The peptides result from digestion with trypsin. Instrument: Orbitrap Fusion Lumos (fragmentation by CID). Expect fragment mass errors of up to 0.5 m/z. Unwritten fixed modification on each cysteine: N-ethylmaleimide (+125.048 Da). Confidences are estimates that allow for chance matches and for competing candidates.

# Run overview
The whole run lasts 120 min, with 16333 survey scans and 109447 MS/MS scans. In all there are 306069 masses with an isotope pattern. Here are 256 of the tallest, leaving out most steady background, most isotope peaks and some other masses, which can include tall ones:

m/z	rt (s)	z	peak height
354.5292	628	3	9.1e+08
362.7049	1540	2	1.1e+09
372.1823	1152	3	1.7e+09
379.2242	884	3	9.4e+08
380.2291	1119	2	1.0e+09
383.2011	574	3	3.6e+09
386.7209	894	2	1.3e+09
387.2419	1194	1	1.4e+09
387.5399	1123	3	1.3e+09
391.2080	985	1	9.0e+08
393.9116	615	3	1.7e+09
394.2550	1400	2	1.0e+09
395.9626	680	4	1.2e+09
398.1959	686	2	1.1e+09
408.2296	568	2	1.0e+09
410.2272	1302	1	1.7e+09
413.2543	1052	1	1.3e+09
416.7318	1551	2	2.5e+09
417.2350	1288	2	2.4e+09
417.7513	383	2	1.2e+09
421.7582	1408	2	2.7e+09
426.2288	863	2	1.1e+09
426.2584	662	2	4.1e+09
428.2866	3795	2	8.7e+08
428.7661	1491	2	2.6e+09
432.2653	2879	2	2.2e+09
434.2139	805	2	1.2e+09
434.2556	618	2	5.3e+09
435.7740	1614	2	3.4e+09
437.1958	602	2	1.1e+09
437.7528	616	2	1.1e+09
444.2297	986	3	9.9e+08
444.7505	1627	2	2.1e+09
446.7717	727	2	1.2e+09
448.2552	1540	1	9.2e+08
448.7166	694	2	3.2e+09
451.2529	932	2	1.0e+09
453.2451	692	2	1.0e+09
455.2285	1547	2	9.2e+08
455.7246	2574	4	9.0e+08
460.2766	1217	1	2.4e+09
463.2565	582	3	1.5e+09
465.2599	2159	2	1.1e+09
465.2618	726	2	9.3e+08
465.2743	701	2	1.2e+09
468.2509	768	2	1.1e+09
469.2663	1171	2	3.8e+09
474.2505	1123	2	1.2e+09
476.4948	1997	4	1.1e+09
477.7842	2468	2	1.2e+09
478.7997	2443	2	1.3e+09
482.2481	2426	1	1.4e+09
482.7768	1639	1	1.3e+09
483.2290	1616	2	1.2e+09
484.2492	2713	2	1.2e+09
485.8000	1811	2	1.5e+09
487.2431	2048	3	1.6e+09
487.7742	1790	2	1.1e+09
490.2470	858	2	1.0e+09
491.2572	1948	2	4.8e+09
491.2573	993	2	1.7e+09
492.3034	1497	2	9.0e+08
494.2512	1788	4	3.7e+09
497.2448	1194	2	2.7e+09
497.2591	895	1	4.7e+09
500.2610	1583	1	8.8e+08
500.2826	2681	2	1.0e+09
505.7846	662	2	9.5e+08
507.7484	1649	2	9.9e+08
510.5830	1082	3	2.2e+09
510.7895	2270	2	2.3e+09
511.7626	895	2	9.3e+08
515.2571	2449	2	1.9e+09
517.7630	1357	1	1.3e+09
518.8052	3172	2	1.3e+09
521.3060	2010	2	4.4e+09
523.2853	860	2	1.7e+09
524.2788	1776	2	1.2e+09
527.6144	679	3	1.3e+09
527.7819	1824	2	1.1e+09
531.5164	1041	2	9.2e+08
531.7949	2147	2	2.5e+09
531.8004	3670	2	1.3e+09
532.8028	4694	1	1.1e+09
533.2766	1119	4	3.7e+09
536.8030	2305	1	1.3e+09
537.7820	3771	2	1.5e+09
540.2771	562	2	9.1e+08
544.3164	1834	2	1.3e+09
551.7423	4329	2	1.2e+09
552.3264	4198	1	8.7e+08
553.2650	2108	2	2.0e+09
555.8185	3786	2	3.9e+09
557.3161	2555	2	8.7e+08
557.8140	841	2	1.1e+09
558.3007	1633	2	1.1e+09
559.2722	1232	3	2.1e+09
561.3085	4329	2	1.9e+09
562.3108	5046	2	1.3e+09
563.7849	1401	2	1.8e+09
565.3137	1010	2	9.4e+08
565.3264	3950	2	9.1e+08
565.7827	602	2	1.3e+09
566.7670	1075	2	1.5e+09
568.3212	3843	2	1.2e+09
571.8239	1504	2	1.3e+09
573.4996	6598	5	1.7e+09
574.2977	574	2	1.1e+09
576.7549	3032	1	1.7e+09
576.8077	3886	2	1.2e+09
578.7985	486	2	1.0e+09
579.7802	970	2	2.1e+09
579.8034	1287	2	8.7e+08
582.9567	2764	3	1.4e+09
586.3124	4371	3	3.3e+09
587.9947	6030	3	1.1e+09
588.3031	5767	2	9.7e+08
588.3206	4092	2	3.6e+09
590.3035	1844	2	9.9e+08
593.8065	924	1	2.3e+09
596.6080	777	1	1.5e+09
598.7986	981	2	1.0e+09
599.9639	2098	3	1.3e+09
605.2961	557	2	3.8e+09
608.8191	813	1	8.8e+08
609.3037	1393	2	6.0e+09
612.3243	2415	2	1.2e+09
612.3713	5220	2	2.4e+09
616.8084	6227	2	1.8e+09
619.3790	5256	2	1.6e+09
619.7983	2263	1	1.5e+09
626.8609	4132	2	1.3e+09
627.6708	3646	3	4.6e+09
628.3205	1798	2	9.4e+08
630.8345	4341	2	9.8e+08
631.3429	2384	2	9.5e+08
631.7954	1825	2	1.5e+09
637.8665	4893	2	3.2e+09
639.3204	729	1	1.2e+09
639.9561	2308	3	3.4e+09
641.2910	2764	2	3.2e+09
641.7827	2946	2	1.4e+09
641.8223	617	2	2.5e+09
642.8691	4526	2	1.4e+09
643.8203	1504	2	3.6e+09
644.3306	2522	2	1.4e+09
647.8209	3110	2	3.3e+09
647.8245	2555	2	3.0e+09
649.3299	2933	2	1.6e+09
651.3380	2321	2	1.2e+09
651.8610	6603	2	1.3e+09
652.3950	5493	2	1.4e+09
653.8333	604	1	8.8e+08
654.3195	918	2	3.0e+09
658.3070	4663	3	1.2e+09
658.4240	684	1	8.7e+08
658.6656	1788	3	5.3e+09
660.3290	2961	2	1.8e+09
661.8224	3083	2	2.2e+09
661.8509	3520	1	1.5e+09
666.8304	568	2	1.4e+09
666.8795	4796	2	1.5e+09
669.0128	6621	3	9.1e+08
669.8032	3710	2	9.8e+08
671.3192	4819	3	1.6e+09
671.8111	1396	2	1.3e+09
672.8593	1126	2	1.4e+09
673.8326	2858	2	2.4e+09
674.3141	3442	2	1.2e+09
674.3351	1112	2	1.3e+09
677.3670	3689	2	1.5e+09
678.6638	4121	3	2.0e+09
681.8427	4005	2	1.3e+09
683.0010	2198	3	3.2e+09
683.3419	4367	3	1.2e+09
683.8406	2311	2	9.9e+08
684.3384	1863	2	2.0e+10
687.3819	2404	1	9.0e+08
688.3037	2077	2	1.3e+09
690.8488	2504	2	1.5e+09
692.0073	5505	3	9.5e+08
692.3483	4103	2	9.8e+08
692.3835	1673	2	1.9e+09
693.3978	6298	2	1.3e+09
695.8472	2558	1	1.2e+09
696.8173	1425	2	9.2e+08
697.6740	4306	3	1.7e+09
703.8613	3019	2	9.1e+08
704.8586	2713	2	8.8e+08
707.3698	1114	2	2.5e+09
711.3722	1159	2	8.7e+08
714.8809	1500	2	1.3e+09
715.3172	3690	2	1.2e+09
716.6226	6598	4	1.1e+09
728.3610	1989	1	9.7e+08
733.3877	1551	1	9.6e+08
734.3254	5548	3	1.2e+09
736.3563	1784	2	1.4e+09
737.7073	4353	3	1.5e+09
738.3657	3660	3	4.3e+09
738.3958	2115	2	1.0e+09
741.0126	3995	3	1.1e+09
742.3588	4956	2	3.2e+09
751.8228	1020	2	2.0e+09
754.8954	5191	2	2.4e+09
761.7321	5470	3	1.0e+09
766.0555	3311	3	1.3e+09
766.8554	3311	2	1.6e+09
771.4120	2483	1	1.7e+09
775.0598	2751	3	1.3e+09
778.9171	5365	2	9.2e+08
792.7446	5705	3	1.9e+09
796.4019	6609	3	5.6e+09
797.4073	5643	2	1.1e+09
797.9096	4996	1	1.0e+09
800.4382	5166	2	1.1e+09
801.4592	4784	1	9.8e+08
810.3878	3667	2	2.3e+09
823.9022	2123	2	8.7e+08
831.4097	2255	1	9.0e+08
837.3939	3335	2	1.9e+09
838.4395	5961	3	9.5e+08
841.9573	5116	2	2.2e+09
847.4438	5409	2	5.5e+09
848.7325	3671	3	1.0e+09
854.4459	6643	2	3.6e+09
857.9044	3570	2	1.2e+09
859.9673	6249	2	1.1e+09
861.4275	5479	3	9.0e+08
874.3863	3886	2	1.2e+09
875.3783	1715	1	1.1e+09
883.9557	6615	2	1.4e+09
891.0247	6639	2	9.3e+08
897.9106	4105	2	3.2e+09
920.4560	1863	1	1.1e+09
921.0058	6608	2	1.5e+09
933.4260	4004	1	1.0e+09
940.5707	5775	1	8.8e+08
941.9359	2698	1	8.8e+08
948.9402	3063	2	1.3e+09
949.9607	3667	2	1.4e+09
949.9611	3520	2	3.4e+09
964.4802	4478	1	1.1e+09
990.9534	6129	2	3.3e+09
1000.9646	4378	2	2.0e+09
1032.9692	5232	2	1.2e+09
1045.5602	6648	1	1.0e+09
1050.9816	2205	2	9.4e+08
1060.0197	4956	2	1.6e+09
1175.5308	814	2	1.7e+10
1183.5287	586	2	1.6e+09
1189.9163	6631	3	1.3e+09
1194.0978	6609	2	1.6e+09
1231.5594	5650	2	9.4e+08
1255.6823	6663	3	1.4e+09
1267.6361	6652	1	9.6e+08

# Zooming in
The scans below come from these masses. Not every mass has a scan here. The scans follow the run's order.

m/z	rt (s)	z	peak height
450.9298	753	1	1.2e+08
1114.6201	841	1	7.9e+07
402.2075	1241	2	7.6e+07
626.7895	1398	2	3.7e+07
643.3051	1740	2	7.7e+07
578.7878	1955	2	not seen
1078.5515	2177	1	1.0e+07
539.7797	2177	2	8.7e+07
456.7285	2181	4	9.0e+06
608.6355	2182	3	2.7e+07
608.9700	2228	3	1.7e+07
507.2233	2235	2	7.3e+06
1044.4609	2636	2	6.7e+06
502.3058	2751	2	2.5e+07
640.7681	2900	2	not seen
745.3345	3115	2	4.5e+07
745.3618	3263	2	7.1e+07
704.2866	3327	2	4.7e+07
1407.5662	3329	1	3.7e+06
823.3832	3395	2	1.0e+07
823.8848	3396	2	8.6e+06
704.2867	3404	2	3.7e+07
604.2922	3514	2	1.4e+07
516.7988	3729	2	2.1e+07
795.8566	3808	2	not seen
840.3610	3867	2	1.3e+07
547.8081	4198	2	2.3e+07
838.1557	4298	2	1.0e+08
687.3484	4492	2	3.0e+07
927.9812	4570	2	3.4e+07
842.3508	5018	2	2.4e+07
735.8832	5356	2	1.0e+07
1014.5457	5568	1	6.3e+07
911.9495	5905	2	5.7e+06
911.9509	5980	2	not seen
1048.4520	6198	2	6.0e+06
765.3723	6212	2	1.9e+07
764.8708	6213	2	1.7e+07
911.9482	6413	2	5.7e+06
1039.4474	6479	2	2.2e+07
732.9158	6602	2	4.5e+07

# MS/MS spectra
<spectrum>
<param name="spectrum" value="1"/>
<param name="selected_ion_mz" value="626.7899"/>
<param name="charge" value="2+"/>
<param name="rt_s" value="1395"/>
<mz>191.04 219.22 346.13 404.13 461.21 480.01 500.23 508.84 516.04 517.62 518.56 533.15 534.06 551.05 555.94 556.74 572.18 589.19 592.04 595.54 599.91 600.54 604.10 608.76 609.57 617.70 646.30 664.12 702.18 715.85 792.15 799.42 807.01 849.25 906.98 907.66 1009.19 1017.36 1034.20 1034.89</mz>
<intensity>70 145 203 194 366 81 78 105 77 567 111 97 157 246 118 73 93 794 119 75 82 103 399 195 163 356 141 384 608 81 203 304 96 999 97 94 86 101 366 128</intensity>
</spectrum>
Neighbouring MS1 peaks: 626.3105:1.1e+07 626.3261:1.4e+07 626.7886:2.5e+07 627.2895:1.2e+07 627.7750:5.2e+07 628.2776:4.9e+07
Fragment ions: 191.04 -> a2, 346.13 -> y3, 404.13 -> b4, 461.21 -> y4, 508.84 -> y9-H2O++, 517.62 -> y9++, 533.15 -> b5-H2O, 534.06 -> b5-NH3, 551.05 -> b5, 572.18 -> y5-NH3, 589.19 -> y5, 617.70 -> p-H2O++, 646.30 -> b6-H2O, 664.12 -> b6, 702.18 -> y6, 792.15 -> b7, 849.25 -> y7, 1017.36 -> y9-NH3, 1034.20 -> y9
Top candidate: SMGQFIQDGNR
Reliability: 99%
Competing matches: nothing close

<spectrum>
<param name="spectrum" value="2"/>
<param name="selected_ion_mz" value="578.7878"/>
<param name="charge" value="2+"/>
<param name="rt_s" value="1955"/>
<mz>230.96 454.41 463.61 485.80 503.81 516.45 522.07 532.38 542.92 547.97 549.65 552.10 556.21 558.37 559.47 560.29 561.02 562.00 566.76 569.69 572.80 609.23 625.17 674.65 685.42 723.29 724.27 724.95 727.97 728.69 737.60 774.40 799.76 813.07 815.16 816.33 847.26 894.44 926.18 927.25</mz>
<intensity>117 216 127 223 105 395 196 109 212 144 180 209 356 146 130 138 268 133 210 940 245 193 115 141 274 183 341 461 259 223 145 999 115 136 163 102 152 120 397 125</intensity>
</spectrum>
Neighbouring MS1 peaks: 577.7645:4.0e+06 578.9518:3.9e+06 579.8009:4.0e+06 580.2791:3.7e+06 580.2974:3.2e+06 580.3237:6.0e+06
Fragment ions: 230.96 -> b2, 454.41 -> b4-H2O or y3-H2O, 569.69 -> p-H2O++, 685.42 -> y5 or b6
Top candidate: TEIQVNCPK
Reliability: 85%
Competing matches: something else (confidence 15%)

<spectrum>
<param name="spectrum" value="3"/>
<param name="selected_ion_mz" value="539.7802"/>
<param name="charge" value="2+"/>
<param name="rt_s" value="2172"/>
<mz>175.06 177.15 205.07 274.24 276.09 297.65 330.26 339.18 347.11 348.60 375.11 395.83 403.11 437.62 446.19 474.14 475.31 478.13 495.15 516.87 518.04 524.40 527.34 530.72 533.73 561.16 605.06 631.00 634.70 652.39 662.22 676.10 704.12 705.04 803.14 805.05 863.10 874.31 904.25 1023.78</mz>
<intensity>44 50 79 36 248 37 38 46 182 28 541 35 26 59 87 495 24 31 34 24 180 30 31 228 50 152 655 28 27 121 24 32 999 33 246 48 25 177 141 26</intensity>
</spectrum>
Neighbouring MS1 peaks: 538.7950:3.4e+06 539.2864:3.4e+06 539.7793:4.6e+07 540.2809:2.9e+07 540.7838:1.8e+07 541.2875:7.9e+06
Fragment ions: 175.06 -> y1, 177.15 -> a2, 205.07 -> b2, 274.24 -> y2, 276.09 -> b3, 347.11 -> a4, 375.11 -> b4, 403.11 -> y3, 437.62 -> y8++, 446.19 -> a5, 474.14 -> b5, 475.31 -> b5 M+1, 518.04 -> y4, 530.72 -> p-H2O++, 561.16 -> b6, 605.06 -> y5, 676.10 -> b7, 704.12 -> y6, 705.04 -> y6 M+1, 803.14 -> y7, 805.05 -> b8, 874.31 -> y8, 904.25 -> b9
Top candidate: GFAVVSDEVR
Reliability: 99%
Competing matches: nothing close

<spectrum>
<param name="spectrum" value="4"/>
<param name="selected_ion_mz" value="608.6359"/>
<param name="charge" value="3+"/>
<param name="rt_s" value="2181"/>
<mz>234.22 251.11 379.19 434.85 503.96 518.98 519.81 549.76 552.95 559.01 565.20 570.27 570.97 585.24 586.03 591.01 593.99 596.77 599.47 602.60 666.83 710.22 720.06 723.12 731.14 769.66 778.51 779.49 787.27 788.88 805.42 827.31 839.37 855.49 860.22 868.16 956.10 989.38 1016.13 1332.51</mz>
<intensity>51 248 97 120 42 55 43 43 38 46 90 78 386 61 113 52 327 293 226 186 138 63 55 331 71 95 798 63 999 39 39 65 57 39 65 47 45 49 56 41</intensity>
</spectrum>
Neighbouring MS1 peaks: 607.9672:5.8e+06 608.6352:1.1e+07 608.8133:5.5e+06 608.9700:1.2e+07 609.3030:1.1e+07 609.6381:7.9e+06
Fragment ions: 251.11 -> b2, 379.19 -> b3, 434.85 -> y6++, 565.20 -> y13-H2O+++, 570.97 -> y13+++, 585.24 -> y4-NH3, 666.83 -> y10++ or b11-H2O++, 723.12 -> y11++, 731.14 -> y5, 778.51 -> y12-H2O++, 787.27 -> y12++, 839.37 -> b13++, 1332.51 -> y10
Top candidate: LHQIMYGIHEQCVK
Reliability: 99%
Competing matches: nothing close

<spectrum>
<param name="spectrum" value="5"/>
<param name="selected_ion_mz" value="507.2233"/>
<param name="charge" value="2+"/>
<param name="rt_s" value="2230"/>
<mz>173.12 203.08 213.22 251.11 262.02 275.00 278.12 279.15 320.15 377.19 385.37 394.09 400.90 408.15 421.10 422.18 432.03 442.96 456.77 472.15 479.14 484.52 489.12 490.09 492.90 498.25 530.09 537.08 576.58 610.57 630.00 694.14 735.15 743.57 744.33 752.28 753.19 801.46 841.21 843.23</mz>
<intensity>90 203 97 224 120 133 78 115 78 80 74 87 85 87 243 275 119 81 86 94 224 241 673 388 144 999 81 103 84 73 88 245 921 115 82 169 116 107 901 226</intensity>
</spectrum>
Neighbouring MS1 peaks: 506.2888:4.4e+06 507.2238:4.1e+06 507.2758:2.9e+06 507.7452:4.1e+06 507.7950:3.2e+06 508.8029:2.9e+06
Fragment ions: 173.12 -> b2, 262.02 -> y2, 320.15 -> b3, 377.19 -> y3, 421.10 -> y6++, 456.77 -> y7++, 498.25 -> p-H2O++, 694.14 -> y5, 752.28 -> b6, 841.21 -> y6
Top candidate: TAFWMDDK
Reliability: 99%
Competing matches: nothing close

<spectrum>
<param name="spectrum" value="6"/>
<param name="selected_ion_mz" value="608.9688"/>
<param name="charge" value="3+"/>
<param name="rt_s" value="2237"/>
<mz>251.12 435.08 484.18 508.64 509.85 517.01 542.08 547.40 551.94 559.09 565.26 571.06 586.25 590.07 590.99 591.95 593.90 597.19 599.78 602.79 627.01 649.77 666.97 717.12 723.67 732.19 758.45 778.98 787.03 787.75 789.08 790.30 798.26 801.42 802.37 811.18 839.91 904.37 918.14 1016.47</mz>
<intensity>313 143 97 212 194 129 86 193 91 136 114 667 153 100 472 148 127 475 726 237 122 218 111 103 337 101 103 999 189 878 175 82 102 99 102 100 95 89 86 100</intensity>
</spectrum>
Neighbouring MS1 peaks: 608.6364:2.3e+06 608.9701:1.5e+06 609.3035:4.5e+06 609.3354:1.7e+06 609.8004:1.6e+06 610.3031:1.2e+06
Fragment ions: 251.12 -> b2, 547.40 -> b9++, 571.06 -> y13+++, 666.97 -> y10++ or b11-H2O++, 723.67 -> y11++, 758.45 -> a6, 787.75 -> y12++
Top candidate: LHQIMYGIHEQCVK selected as M+1
Reliability: 60%
Competing matches: LHQIMYGIHEQ[+0.9840]CVK (confidence 35%)

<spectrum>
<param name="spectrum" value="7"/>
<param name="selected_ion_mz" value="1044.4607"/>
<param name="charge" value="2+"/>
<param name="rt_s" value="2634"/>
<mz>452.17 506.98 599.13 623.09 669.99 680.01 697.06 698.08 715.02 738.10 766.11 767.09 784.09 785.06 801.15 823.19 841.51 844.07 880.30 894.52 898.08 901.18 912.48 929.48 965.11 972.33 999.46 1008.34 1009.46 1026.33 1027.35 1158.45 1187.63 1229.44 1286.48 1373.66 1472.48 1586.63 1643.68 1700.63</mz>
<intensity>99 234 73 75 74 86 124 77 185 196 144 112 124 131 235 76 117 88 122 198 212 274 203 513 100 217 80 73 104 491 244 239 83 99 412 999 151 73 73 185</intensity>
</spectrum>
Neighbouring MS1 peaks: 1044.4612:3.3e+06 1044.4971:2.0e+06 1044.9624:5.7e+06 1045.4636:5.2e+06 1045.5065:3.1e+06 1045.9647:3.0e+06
Fragment ions: 599.13 -> b8-NH3, 623.09 -> y5, 697.06 -> b9-H2O, 715.02 -> b9, 738.10 -> y6, 784.09 -> b10-H2O, 785.06 -> b10-NH3 or y15-H2O++, 901.18 -> y7, 912.48 -> b12-H2O, 929.48 -> y19++, 972.33 -> y8, 1026.33 -> y9-NH3, 1158.45 -> y10, 1187.63 -> b15, 1229.44 -> y11, 1286.48 -> y12, 1373.66 -> y13, 1472.48 -> y14, 1586.63 -> y15, 1643.68 -> y16, 1700.63 -> y17
Top candidate: ASASAGGNVSGADAAYDEAFEK
Reliability: 99%
Competing matches: nothing close

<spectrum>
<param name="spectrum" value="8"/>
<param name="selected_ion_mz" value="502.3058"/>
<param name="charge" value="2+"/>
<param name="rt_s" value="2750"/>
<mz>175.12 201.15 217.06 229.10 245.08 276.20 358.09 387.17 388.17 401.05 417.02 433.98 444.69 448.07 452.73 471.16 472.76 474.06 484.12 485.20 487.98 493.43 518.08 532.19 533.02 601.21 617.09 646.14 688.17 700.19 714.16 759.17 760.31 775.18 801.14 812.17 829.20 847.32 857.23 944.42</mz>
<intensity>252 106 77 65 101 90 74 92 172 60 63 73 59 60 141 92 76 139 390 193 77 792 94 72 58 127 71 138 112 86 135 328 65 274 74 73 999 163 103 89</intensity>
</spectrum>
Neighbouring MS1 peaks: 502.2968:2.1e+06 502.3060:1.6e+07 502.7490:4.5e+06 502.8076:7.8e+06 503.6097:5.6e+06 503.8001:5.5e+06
Fragment ions: 175.12 -> y1, 417.02 -> b3, 471.16 -> b4-NH3, 487.98 -> b4, 493.43 -> p-H2O++, 601.21 -> b5, 700.19 -> y6, 714.16 -> b6, 812.17 -> b7-NH3, 829.20 -> b7, 847.32 -> y7
Top candidate: RFLALLDR
Reliability: 99%
Competing matches: nothing close

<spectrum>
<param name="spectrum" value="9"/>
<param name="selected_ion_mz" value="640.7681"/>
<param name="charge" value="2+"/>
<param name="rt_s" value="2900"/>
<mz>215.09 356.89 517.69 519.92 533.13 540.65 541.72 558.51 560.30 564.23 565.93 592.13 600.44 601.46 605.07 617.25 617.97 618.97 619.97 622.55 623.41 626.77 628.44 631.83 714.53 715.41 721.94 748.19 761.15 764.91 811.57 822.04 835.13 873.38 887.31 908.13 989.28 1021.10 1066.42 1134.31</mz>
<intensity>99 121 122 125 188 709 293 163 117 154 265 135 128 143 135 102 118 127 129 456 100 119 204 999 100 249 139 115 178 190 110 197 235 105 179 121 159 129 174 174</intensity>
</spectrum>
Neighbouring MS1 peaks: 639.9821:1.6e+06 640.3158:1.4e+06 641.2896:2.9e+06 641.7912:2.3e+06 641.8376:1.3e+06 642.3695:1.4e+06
Fragment ions: 215.09 -> b2, 533.13 -> y4, 631.83 -> p-H2O++, 748.19 -> b6, 761.15 -> y5, 835.13 -> b7, 908.13 -> y6, 1066.42 -> y8, 1134.31 -> b9
Top candidate: VDSAFCSACK
Reliability: 99%
Competing matches: nothing close

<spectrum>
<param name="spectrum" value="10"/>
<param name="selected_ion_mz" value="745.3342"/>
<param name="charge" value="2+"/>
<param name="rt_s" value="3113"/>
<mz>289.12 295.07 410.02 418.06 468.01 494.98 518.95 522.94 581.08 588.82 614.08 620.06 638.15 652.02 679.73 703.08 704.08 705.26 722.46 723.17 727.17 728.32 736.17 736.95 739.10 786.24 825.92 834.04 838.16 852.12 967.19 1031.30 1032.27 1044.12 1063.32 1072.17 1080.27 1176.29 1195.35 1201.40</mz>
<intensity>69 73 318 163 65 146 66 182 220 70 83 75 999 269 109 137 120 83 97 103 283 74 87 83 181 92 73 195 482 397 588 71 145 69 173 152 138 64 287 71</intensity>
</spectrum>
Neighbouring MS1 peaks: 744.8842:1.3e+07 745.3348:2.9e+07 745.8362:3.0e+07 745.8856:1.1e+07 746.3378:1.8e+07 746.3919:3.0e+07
Fragment ions: 289.12 -> y2, 295.07 -> b2, 410.02 -> b3, 418.06 -> y3, 494.98 -> a4, 522.94 -> b4, 581.08 -> y4, 620.06 -> y5-H2O, 638.15 -> y5, 652.02 -> b5, 679.73 -> y11++, 736.17 -> p-H2O++, 739.10 -> y6, 838.16 -> y7, 852.12 -> b7, 967.19 -> y8, 1063.32 -> y9-NH3, 1072.17 -> b9, 1080.27 -> y9, 1195.35 -> y10, 1201.40 -> b10
Top candidate: MYDIEVTGYENR
Reliability: 99%
Competing matches: nothing close

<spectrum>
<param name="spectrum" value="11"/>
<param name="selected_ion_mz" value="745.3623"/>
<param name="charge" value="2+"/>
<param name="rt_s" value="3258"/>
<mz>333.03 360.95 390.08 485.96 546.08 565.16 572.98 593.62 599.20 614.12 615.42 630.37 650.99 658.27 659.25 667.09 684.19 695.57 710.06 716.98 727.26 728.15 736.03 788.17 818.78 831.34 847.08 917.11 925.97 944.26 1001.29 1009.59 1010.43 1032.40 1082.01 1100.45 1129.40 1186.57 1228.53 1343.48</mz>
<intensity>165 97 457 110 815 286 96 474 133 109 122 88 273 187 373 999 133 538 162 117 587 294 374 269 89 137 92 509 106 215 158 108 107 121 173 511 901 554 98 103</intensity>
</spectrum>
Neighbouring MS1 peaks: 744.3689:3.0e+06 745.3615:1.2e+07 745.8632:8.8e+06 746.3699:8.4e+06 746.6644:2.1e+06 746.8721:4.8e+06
Fragment ions: 333.03 -> y3, 360.95 -> b4, 390.08 -> y4, 546.08 -> y6, 565.16 -> y11++, 572.98 -> b6, 593.62 -> y12++, 658.27 -> y13-H2O++, 659.25 -> y7, 667.09 -> y13++, 684.19 -> b7-H2O, 695.57 -> y14++, 736.03 -> p-H2O++, 788.17 -> y8, 831.34 -> b8, 917.11 -> y9, 944.26 -> b9, 1001.29 -> b10, 1032.40 -> y10, 1100.45 -> b11, 1129.40 -> y11, 1186.57 -> y12, 1228.53 -> b13, 1343.48 -> b14
Top candidate: VGFGPDEEIGVGADK
Reliability: 99%
Competing matches: nothing close

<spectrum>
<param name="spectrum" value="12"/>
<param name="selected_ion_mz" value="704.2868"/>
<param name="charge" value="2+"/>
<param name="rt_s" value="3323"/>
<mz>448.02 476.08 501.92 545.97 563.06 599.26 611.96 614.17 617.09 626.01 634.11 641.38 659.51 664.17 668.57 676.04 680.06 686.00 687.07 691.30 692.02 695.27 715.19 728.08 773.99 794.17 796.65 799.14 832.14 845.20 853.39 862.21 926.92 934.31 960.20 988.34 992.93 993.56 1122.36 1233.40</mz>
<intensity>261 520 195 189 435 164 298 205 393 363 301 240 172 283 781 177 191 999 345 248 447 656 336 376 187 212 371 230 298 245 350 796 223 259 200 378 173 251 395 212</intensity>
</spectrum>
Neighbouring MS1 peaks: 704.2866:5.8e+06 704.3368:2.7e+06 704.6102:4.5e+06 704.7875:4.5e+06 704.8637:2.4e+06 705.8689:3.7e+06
Fragment ions: 448.02 -> y3, 545.97 -> b5, 563.06 -> y4, 626.01 -> y9++, 634.11 -> y5, 676.04 -> y10++, 695.27 -> p-H2O++, 773.99 -> b6, 845.20 -> b7, 862.21 -> y6, 960.20 -> b8, 1122.36 -> y8, 1233.40 -> b10
Top candidate: GVEEMCADSWR
Reliability: 99%
Competing matches: nothing close

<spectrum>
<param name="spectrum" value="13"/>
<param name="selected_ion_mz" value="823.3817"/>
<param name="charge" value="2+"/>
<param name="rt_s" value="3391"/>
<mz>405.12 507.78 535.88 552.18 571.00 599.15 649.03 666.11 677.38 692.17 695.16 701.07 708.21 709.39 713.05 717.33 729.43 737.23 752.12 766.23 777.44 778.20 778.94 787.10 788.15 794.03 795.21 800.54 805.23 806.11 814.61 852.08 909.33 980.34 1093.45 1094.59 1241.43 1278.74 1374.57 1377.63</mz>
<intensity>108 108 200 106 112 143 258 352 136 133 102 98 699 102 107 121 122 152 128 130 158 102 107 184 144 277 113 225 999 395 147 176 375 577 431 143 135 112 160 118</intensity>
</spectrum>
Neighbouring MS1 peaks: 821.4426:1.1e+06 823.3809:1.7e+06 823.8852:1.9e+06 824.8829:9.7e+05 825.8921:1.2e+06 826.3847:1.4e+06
Fragment ions: 405.12 -> y4, 552.18 -> y5, 666.11 -> y6, 737.23 -> b7, 909.33 -> y8, 980.34 -> y9, 1093.45 -> y10, 1094.59 -> y10 M+1, 1241.43 -> b11
Top candidate: YGFGQLADQNFGNSK
Reliability: 99%
Competing matches: nothing close

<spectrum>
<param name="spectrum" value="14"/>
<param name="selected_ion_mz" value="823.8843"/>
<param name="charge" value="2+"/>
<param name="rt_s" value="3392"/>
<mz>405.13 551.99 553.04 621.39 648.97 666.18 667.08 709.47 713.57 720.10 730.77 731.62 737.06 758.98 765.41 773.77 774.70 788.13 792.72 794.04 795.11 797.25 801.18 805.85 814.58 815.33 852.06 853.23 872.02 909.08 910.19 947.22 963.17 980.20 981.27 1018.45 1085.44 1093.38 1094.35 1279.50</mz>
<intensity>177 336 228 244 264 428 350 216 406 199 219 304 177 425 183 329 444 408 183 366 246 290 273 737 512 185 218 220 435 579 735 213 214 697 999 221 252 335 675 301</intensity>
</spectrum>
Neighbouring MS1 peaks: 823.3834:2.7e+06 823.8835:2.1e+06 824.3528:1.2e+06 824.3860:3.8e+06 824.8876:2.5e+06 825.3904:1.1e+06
Fragment ions: 405.13 -> y4, 551.99 -> y5, 648.97 -> b6-NH3 or y6-NH3, 666.18 -> y6 or b6, 713.57 -> y13++, 720.10 -> b7-NH3, 737.06 -> b7, 794.04 -> y7, 814.58 -> p-H2O++, 852.06 -> b8, 909.08 -> y8, 963.17 -> b9-NH3 or y9-NH3, 980.20 -> y9, 1093.38 -> y10, 1094.35 -> b10
Top candidate: YGFGQLADQNFGNSK selected as M+1
Reliability: 98%
Competing matches: nothing close

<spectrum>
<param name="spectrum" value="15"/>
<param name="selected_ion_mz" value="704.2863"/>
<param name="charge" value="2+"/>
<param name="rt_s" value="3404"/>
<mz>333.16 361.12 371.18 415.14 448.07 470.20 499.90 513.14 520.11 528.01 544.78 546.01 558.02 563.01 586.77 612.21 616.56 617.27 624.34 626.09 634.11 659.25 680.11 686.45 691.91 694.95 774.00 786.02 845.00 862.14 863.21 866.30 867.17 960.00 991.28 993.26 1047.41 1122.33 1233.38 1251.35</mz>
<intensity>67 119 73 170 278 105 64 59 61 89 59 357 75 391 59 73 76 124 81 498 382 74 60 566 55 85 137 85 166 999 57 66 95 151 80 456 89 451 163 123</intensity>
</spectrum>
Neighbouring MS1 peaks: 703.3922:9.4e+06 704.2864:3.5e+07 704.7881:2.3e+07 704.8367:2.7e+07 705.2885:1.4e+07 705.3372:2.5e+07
Same precursor as scan 12. Recurring here: that scan's b8, b10, y3, y4, y5, y6, y8 and y9++.
Fragment ions: 361.12 -> y2, 415.14 -> b4, 448.07 -> y3, 528.01 -> b5-H2O, 546.01 -> b5, 563.01 -> y4, 617.27 -> y9-H2O++ or y5-NH3, 626.09 -> y9++, 634.11 -> y5, 694.95 -> p-H2O++, 774.00 -> b6, 845.00 -> b7, 862.14 -> y6, 863.21 -> y6 M+1, 960.00 -> b8, 993.26 -> y7, 1047.41 -> b9, 1122.33 -> y8, 1233.38 -> b10, 1251.35 -> y9
Top candidate: GVEEMCADSWR
Reliability: 99%
Competing matches: nothing close

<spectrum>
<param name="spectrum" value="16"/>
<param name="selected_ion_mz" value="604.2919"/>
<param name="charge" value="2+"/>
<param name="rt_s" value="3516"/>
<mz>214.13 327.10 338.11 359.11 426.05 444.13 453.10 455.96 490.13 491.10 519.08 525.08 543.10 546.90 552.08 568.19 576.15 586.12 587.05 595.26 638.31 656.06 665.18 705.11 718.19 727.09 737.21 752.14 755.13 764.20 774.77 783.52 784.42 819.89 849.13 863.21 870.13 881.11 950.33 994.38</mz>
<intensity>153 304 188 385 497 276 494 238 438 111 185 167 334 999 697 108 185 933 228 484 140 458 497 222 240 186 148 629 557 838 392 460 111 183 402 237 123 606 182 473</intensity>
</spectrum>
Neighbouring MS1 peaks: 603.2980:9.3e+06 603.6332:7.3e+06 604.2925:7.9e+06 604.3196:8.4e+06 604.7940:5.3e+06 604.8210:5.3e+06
Fragment ions: 214.13 -> b2, 327.10 -> b3, 359.11 -> y3, 490.13 -> y4, 491.10 -> y4 M+1, 586.12 -> b5-NH3, 587.05 -> b5-NH3 M+1, 595.26 -> p-H2O++, 718.19 -> b6, 752.14 -> y6, 849.13 -> b7, 863.21 -> y7-H2O, 881.11 -> y7, 994.38 -> y8
Top candidate: VNIEFDMPSR
Reliability: 99%
Competing matches: nothing close

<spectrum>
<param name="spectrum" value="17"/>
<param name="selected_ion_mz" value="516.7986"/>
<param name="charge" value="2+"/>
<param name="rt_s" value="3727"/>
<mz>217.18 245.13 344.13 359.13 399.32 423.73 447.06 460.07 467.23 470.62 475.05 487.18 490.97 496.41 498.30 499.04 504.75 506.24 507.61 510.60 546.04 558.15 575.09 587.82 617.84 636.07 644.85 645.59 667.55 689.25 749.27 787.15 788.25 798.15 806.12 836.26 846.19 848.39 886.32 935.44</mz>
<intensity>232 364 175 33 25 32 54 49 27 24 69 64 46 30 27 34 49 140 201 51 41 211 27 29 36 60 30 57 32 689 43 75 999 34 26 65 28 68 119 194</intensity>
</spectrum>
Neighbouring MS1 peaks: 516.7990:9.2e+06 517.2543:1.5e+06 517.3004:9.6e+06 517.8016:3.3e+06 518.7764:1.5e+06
Fragment ions: 217.18 -> a2, 245.13 -> b2, 344.13 -> b3, 359.13 -> y3, 447.06 -> a4, 475.05 -> b4, 487.18 -> y4, 507.61 -> p-H2O++, 546.04 -> b5, 558.15 -> y5, 689.25 -> y6, 787.15 -> b7, 788.25 -> y7, 886.32 -> b8, 935.44 -> y8
Top candidate: PFVMAQLVK
Reliability: 99%
Competing matches: nothing close

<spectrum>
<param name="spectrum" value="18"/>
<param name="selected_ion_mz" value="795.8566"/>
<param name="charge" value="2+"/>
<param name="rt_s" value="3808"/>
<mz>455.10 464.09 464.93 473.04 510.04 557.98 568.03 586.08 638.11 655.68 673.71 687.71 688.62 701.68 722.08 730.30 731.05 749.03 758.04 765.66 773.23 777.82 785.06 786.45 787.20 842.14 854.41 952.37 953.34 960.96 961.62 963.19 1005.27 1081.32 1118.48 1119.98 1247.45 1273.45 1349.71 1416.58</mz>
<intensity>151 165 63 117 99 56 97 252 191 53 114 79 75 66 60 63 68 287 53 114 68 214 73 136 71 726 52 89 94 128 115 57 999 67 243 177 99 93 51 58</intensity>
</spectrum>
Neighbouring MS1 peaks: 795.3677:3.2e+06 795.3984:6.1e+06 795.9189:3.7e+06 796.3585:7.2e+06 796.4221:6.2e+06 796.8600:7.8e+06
Fragment ions: 455.10 -> b4-H2O, 473.04 -> b4, 510.04 -> y4, 557.98 -> a5, 568.03 -> b5-H2O, 586.08 -> b5, 638.11 -> y5, 673.71 -> y11++, 749.03 -> b6, 785.06 -> y6, 786.45 -> p-H2O++, 842.14 -> y7, 953.34 -> b8, 1005.27 -> y8, 1081.32 -> b9, 1118.48 -> y9, 1247.45 -> y10, 1416.58 -> b12
Top candidate: EDVEIYGFQDGYR
Reliability: 99%
Competing matches: nothing close

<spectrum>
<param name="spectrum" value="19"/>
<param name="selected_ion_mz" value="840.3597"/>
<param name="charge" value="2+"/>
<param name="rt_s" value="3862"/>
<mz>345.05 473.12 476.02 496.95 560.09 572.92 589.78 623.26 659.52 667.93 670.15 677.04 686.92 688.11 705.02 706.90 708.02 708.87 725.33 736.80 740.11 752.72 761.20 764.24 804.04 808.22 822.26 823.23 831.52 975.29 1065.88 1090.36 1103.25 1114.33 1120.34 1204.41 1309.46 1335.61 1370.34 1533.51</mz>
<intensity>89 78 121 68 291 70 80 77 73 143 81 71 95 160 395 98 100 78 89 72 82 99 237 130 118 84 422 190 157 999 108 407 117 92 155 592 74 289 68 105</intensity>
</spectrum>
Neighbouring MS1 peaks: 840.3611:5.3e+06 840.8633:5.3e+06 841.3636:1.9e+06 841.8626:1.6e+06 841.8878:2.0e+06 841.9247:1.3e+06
Fragment ions: 345.05 -> b3, 473.12 -> y3, 476.02 -> b4, 560.09 -> y4, 677.04 -> a6, 688.11 -> b6-NH3, 705.02 -> b6, 761.20 -> y12++, 764.24 -> y6, 831.52 -> p-H2O++, 975.29 -> y8, 1090.36 -> y9, 1103.25 -> b10-NH3, 1120.34 -> b10, 1204.41 -> y10, 1335.61 -> y11, 1370.34 -> b12, 1533.51 -> b13
Top candidate: TGWMNDPNGFSYYK
Reliability: 99%
Competing matches: nothing close

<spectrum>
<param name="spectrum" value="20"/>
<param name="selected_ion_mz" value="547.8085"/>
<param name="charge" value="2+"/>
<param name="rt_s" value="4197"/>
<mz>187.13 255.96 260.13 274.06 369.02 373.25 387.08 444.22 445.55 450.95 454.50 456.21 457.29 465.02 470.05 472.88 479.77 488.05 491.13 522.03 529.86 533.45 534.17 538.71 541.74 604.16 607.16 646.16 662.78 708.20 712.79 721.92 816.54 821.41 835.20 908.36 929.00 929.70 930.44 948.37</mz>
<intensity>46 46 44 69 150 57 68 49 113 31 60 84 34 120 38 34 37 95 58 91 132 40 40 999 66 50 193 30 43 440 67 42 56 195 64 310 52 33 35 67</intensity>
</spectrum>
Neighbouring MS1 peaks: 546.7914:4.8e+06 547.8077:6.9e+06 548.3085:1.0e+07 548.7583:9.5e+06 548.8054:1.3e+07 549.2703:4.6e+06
Fragment ions: 187.13 -> b2, 255.96 -> b3-H2O, 260.13 -> y2, 274.06 -> b3, 369.02 -> b4-H2O, 373.25 -> y3, 387.08 -> b4, 444.22 -> y4, 470.05 -> b5-H2O, 488.05 -> b5, 538.71 -> p-H2O++, 607.16 -> y5, 708.20 -> y6, 821.41 -> y7, 835.20 -> b8, 908.36 -> y8, 930.44 -> b9-H2O, 948.37 -> b9
Top candidate: DASLTYALLK
Reliability: 99%
Competing matches: nothing close

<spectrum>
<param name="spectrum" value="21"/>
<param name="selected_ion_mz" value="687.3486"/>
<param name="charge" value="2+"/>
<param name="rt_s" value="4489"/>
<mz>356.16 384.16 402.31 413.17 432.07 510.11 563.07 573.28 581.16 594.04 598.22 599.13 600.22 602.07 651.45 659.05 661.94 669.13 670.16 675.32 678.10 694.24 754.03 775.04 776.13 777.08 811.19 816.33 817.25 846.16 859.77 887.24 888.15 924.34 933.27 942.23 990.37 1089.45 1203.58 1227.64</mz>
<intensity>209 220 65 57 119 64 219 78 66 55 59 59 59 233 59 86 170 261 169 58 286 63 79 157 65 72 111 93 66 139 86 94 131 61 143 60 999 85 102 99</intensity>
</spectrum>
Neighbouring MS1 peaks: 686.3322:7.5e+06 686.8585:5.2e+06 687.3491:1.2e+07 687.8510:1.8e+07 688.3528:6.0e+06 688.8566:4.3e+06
Fragment ions: 356.16 -> a5, 384.16 -> b5, 413.17 -> a6, 432.07 -> y3, 510.11 -> b7-H2O, 563.07 -> y4, 581.16 -> b8-H2O, 599.13 -> b8, 602.07 -> y12++, 659.05 -> y13++, 661.94 -> y5, 678.10 -> p-H2O++, 694.24 -> b9-H2O, 775.04 -> y6, 776.13 -> y6 M+1, 811.19 -> b10, 846.16 -> y7, 924.34 -> b11-H2O, 933.27 -> y8, 942.23 -> b11, 990.37 -> y9, 1089.45 -> y10, 1203.58 -> y12, 1227.64 -> b13
Top candidate: GLGGVGSAIVMGCK
Reliability: 99%
Competing matches: nothing close

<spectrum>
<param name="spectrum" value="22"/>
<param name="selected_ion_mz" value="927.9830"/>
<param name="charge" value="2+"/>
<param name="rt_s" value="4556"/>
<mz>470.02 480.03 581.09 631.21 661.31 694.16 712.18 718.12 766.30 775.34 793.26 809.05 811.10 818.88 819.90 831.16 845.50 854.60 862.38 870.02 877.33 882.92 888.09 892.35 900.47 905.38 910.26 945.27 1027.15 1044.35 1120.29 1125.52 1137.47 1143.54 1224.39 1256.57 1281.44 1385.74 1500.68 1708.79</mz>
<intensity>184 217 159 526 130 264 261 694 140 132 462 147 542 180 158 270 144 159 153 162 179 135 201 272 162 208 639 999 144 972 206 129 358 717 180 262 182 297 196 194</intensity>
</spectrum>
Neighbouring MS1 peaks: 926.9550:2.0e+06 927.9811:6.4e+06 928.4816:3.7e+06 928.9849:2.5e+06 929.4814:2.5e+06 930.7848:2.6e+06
Fragment ions: 470.02 -> b5, 581.09 -> b6-H2O, 631.21 -> y6, 694.16 -> b7-H2O, 712.18 -> b7, 718.12 -> y7, 793.26 -> b8-H2O, 811.10 -> b8, 831.16 -> y8, 877.33 -> y17++, 892.35 -> b9-H2O, 910.26 -> b9, 945.27 -> y9, 1044.35 -> y10, 1120.29 -> b11-NH3, 1125.52 -> y11-H2O, 1137.47 -> b11, 1143.54 -> y11, 1224.39 -> b12, 1256.57 -> y12, 1281.44 -> b13, 1385.74 -> y13, 1500.68 -> y14, 1708.79 -> b17
Top candidate: TPGVDELVVNLSGGNQQK
Reliability: 99%
Competing matches: nothing close

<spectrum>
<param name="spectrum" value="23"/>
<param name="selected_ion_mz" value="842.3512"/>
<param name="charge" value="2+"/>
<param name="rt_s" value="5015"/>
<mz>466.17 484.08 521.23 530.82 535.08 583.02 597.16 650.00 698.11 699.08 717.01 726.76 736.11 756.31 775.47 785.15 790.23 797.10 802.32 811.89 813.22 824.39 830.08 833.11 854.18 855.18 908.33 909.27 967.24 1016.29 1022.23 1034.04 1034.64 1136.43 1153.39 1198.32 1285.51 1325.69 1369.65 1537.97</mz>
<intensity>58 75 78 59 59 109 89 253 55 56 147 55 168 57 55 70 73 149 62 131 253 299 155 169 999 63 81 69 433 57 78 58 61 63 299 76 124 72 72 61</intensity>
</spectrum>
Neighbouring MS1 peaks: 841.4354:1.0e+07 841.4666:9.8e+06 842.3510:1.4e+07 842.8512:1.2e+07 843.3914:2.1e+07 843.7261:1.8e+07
Fragment ions: 484.08 -> y9++, 530.82 -> b5, 535.08 -> y5, 650.00 -> y6, 699.08 -> b6-H2O, 717.01 -> b6, 785.15 -> y14++, 797.10 -> y7, 813.22 -> b7-NH3, 830.08 -> b7, 833.11 -> p-H2O++, 854.18 -> y8, 855.18 -> y8 M+1, 967.24 -> y9, 1016.29 -> b9-H2O, 1136.43 -> y10-NH3, 1153.39 -> y10
Top candidate: DENGDWIGFDADMAK
Reliability: 99%
Competing matches: nothing close

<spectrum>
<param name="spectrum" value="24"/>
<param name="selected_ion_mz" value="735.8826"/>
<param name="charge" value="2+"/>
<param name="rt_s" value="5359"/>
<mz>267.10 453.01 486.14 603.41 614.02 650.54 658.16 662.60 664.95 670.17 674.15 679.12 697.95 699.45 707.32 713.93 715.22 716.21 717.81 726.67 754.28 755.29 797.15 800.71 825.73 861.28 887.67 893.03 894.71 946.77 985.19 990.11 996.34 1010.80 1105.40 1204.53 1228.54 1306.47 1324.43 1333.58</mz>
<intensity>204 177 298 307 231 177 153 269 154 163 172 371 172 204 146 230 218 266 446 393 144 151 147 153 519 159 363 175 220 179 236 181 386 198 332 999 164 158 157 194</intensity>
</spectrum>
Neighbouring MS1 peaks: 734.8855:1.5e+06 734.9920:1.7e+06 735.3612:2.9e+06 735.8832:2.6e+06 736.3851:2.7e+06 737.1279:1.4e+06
Fragment ions: 267.10 -> b2, 453.01 -> a4, 486.14 -> y4, 658.16 -> y11-H2O++, 726.67 -> p-H2O++, 861.28 -> y7, 985.19 -> b8, 1105.40 -> y9, 1204.53 -> y10, 1333.58 -> y11
Top candidate: HEVDEFLDIVVR
Reliability: 90%
Competing matches: nothing close

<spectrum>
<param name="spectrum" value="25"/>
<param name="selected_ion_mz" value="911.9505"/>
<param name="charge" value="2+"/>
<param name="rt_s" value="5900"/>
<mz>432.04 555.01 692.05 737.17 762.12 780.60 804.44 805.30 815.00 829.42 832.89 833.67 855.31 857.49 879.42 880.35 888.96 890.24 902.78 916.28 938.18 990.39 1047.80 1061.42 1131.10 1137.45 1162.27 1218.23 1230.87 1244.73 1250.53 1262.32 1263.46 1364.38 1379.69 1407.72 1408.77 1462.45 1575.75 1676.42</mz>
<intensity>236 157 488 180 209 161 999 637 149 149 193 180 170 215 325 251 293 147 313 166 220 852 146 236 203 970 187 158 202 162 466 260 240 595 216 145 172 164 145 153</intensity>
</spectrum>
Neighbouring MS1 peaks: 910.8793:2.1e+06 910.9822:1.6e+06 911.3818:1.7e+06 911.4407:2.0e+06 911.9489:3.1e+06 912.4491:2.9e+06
Fragment ions: 432.04 -> y4, 555.01 -> b5-H2O, 692.05 -> y6, 890.24 -> b8, 902.78 -> p-H2O++, 916.28 -> y8-NH3, 990.39 -> y9, 1137.45 -> y10, 1250.53 -> y11, 1262.32 -> b11, 1263.46 -> b11 M+1, 1379.69 -> y12, 1462.45 -> b13, 1575.75 -> b14, 1676.42 -> b15
Top candidate: TINDEIM[+15.9949]GQIMEAITK
Reliability: 99%
Competing matches: nothing close

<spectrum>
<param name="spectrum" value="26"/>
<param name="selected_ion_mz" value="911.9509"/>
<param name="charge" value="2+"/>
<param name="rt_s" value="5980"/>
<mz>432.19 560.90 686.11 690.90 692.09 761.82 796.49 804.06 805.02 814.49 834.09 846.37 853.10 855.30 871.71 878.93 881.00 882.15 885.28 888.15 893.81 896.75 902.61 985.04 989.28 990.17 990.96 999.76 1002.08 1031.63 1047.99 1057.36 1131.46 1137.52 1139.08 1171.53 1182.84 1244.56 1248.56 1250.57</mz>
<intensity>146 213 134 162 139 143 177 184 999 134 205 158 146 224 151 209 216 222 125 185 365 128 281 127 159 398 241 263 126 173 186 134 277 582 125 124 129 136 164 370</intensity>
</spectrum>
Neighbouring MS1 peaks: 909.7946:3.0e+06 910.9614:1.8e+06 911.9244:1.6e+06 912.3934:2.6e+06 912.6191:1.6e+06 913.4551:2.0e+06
Same precursor as scan 25. The peaks in common include that scan's y4, y9, y10 and y11.
Fragment ions: 432.19 -> y4, 686.11 -> b6, 805.02 -> y14++, 990.17 -> y9, 1131.46 -> b10, 1137.52 -> y10, 1244.56 -> b11-H2O, 1250.57 -> y11
Top candidate: TINDEIM[+15.9949]GQIMEAITK
Reliability: 90%
Competing matches: nothing close

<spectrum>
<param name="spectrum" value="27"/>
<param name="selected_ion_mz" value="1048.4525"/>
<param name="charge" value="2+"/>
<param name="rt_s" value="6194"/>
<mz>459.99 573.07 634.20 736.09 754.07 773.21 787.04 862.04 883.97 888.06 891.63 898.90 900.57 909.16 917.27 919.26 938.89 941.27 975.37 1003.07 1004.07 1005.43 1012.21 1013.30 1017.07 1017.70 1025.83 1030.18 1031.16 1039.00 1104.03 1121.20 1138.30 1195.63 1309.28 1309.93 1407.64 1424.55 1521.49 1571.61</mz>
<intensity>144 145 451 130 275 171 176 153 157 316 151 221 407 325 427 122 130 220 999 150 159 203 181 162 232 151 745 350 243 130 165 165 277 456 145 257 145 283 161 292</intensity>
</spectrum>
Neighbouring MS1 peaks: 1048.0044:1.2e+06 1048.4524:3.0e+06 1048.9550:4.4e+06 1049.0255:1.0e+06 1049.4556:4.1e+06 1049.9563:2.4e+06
Fragment ions: 459.99 -> y4, 573.07 -> y5, 773.21 -> y7, 888.06 -> y8, 900.57 -> y15++, 975.37 -> y9, 1138.30 -> y10, 1195.63 -> y11, 1309.28 -> y12, 1424.55 -> y13, 1521.49 -> b12, 1571.61 -> y14
Top candidate: FM[+15.9949]CFDNGYSDAELEAIK selected as M+2
Reliability: 99%
Competing matches: nothing close

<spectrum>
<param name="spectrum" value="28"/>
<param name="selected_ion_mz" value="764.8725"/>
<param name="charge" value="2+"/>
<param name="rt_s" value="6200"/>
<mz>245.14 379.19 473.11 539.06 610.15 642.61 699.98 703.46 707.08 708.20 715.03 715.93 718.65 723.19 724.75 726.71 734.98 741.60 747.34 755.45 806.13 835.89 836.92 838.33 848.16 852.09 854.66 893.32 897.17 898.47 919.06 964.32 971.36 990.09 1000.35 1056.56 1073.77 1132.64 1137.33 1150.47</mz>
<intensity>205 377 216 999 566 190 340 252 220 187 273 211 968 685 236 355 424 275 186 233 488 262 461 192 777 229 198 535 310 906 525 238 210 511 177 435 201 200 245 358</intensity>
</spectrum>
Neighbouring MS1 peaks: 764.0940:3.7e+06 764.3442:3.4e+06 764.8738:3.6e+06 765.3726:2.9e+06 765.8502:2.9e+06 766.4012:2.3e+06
Fragment ions: 473.11 -> b4, 539.06 -> y4, 610.15 -> y5, 642.61 -> y11++, 707.08 -> y12++, 723.19 -> y6, 755.45 -> p-H2O++, 806.13 -> b7, 893.32 -> y8, 1056.56 -> y9, 1137.33 -> b10
Top candidate: DEVEYGIIAFMNK
Reliability: 99%
Competing matches: nothing close

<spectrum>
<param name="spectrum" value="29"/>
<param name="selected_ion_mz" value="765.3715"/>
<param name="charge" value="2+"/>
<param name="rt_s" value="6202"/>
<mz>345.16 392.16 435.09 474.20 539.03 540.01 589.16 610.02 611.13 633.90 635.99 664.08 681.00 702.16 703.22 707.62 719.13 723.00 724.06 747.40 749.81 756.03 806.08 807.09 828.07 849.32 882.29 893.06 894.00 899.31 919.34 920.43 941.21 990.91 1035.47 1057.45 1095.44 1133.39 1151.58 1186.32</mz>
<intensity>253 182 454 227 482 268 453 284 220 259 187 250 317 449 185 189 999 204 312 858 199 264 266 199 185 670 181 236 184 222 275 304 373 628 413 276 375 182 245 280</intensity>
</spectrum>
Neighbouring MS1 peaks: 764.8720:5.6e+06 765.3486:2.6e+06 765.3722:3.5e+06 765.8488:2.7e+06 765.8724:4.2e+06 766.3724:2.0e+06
Fragment ions: 392.16 -> y3, 539.03 -> y4, 610.02 -> y5, 635.99 -> b5, 723.00 -> y6, 806.08 -> b7, 893.06 -> y8, 919.34 -> b8
Top candidate: DEVEYGIIAFMNK selected as M+1
Reliability: 95%
Competing matches: nothing close

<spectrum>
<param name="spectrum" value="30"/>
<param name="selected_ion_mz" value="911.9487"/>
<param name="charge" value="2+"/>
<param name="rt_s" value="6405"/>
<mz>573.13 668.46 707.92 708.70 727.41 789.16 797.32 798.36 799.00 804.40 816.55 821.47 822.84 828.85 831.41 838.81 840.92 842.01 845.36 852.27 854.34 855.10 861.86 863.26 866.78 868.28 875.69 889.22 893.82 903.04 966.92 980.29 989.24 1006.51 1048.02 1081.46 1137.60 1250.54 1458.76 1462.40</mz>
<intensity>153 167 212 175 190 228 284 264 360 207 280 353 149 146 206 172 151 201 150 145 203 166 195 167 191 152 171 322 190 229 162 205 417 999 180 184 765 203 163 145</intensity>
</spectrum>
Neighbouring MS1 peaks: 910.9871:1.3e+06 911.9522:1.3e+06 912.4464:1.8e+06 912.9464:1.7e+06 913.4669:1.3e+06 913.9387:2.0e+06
Fragment ions: 573.13 -> b5, 668.46 -> b6-H2O, 804.40 -> y7-NH3, 821.47 -> y7, 903.04 -> p-H2O++, 1006.51 -> y9, 1137.60 -> y10, 1250.54 -> y11
Top candidate: TINDEIMGQIM[+15.9949]EAITK
Reliability: 99%
Competing matches: nothing close

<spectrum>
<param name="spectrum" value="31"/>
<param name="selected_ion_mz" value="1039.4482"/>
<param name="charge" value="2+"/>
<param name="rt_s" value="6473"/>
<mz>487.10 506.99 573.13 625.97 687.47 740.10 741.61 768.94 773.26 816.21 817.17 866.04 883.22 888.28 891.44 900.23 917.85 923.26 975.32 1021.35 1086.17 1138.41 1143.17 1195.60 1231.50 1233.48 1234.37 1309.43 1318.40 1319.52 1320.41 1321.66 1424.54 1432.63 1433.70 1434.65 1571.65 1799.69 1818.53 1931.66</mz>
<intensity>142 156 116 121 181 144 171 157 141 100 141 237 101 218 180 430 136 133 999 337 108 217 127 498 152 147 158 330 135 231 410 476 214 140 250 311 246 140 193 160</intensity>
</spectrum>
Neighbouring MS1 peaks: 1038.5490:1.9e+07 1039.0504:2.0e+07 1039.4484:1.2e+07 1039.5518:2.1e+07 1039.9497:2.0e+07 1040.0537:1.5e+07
Fragment ions: 506.99 -> b3, 573.13 -> y5, 773.26 -> y7, 866.04 -> b6-NH3, 883.22 -> b6, 888.28 -> y8, 891.44 -> y15-H2O++, 900.23 -> y15++, 923.26 -> b7-NH3, 975.32 -> y9, 1086.17 -> b8-NH3, 1138.41 -> y10, 1195.60 -> y11, 1309.43 -> y12, 1424.54 -> y13, 1571.65 -> y14, 1799.69 -> y15, 1818.53 -> b15, 1931.66 -> b16
Top candidate: FMCFDNGYSDAELEAIK
Reliability: 99%
Competing matches: nothing close

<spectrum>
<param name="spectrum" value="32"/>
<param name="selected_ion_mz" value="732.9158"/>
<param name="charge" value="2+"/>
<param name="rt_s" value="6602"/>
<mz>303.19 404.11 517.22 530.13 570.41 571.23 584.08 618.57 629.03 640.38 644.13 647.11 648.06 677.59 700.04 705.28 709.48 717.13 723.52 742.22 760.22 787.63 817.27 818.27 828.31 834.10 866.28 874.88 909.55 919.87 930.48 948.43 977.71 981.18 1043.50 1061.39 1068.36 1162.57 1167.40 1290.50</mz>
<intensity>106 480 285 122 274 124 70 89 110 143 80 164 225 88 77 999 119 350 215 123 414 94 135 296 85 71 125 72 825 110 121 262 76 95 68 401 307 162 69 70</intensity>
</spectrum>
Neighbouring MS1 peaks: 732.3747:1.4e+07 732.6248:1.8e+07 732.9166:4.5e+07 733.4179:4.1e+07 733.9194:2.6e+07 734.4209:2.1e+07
Fragment ions: 303.19 -> y2, 404.11 -> y3, 517.22 -> y4, 584.08 -> y10++, 647.11 -> b6, 648.06 -> y5, 705.28 -> y6, 723.52 -> p-H2O++, 742.22 -> b7-H2O, 760.22 -> b7, 817.27 -> b8, 818.27 -> y7, 930.48 -> b9-H2O, 948.43 -> b9, 981.18 -> y8, 1043.50 -> b10-H2O, 1061.39 -> b10, 1068.36 -> y9, 1162.57 -> b11, 1167.40 -> y10, 1290.50 -> b12
Top candidate: ALIVSYLGMITQR
Reliability: 99%
Competing matches: nothing close

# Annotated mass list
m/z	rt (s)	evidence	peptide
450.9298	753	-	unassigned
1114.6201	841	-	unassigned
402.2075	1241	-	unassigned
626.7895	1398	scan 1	SMGQFIQDGNR
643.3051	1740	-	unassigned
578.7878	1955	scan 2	TEIQVNCPK
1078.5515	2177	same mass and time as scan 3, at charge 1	GFAVVSDEVR
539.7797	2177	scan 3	GFAVVSDEVR
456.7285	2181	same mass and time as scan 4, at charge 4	LHQIMYGIHEQCVK
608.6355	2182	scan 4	LHQIMYGIHEQCVK
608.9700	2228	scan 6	LHQIMYGIHEQCVK selected as M+1 (uncertain)
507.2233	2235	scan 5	TAFWMDDK
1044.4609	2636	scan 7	ASASAGGNVSGADAAYDEAFEK
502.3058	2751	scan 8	RFLALLDR
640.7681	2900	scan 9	VDSAFCSACK
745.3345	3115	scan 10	MYDIEVTGYENR
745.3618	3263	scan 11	VGFGPDEEIGVGADK
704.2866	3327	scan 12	GVEEMCADSWR
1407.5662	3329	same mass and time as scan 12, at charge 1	GVEEMCADSWR
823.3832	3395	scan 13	YGFGQLADQNFGNSK
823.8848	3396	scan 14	YGFGQLADQNFGNSK selected as M+1
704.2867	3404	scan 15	GVEEMCADSWR
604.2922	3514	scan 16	VNIEFDMPSR
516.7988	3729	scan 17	PFVMAQLVK
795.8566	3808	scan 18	EDVEIYGFQDGYR
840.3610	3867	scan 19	TGWMNDPNGFSYYK
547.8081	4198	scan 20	DASLTYALLK
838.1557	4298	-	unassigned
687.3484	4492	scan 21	GLGGVGSAIVMGCK
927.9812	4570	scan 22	TPGVDELVVNLSGGNQQK
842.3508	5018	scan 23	DENGDWIGFDADMAK
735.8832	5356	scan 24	HEVDEFLDIVVR
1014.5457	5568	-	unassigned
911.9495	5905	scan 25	TINDEIM[+15.9949]GQIMEAITK
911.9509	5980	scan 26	TINDEIM[+15.9949]GQIMEAITK
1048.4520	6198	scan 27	FM[+15.9949]CFDNGYSDAELEAIK selected as M+2
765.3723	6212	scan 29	DEVEYGIIAFMNK selected as M+1
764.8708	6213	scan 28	DEVEYGIIAFMNK
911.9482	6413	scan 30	TINDEIMGQIM[+15.9949]EAITK
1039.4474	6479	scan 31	FMCFDNGYSDAELEAIK
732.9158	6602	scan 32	ALIVSYLGMITQR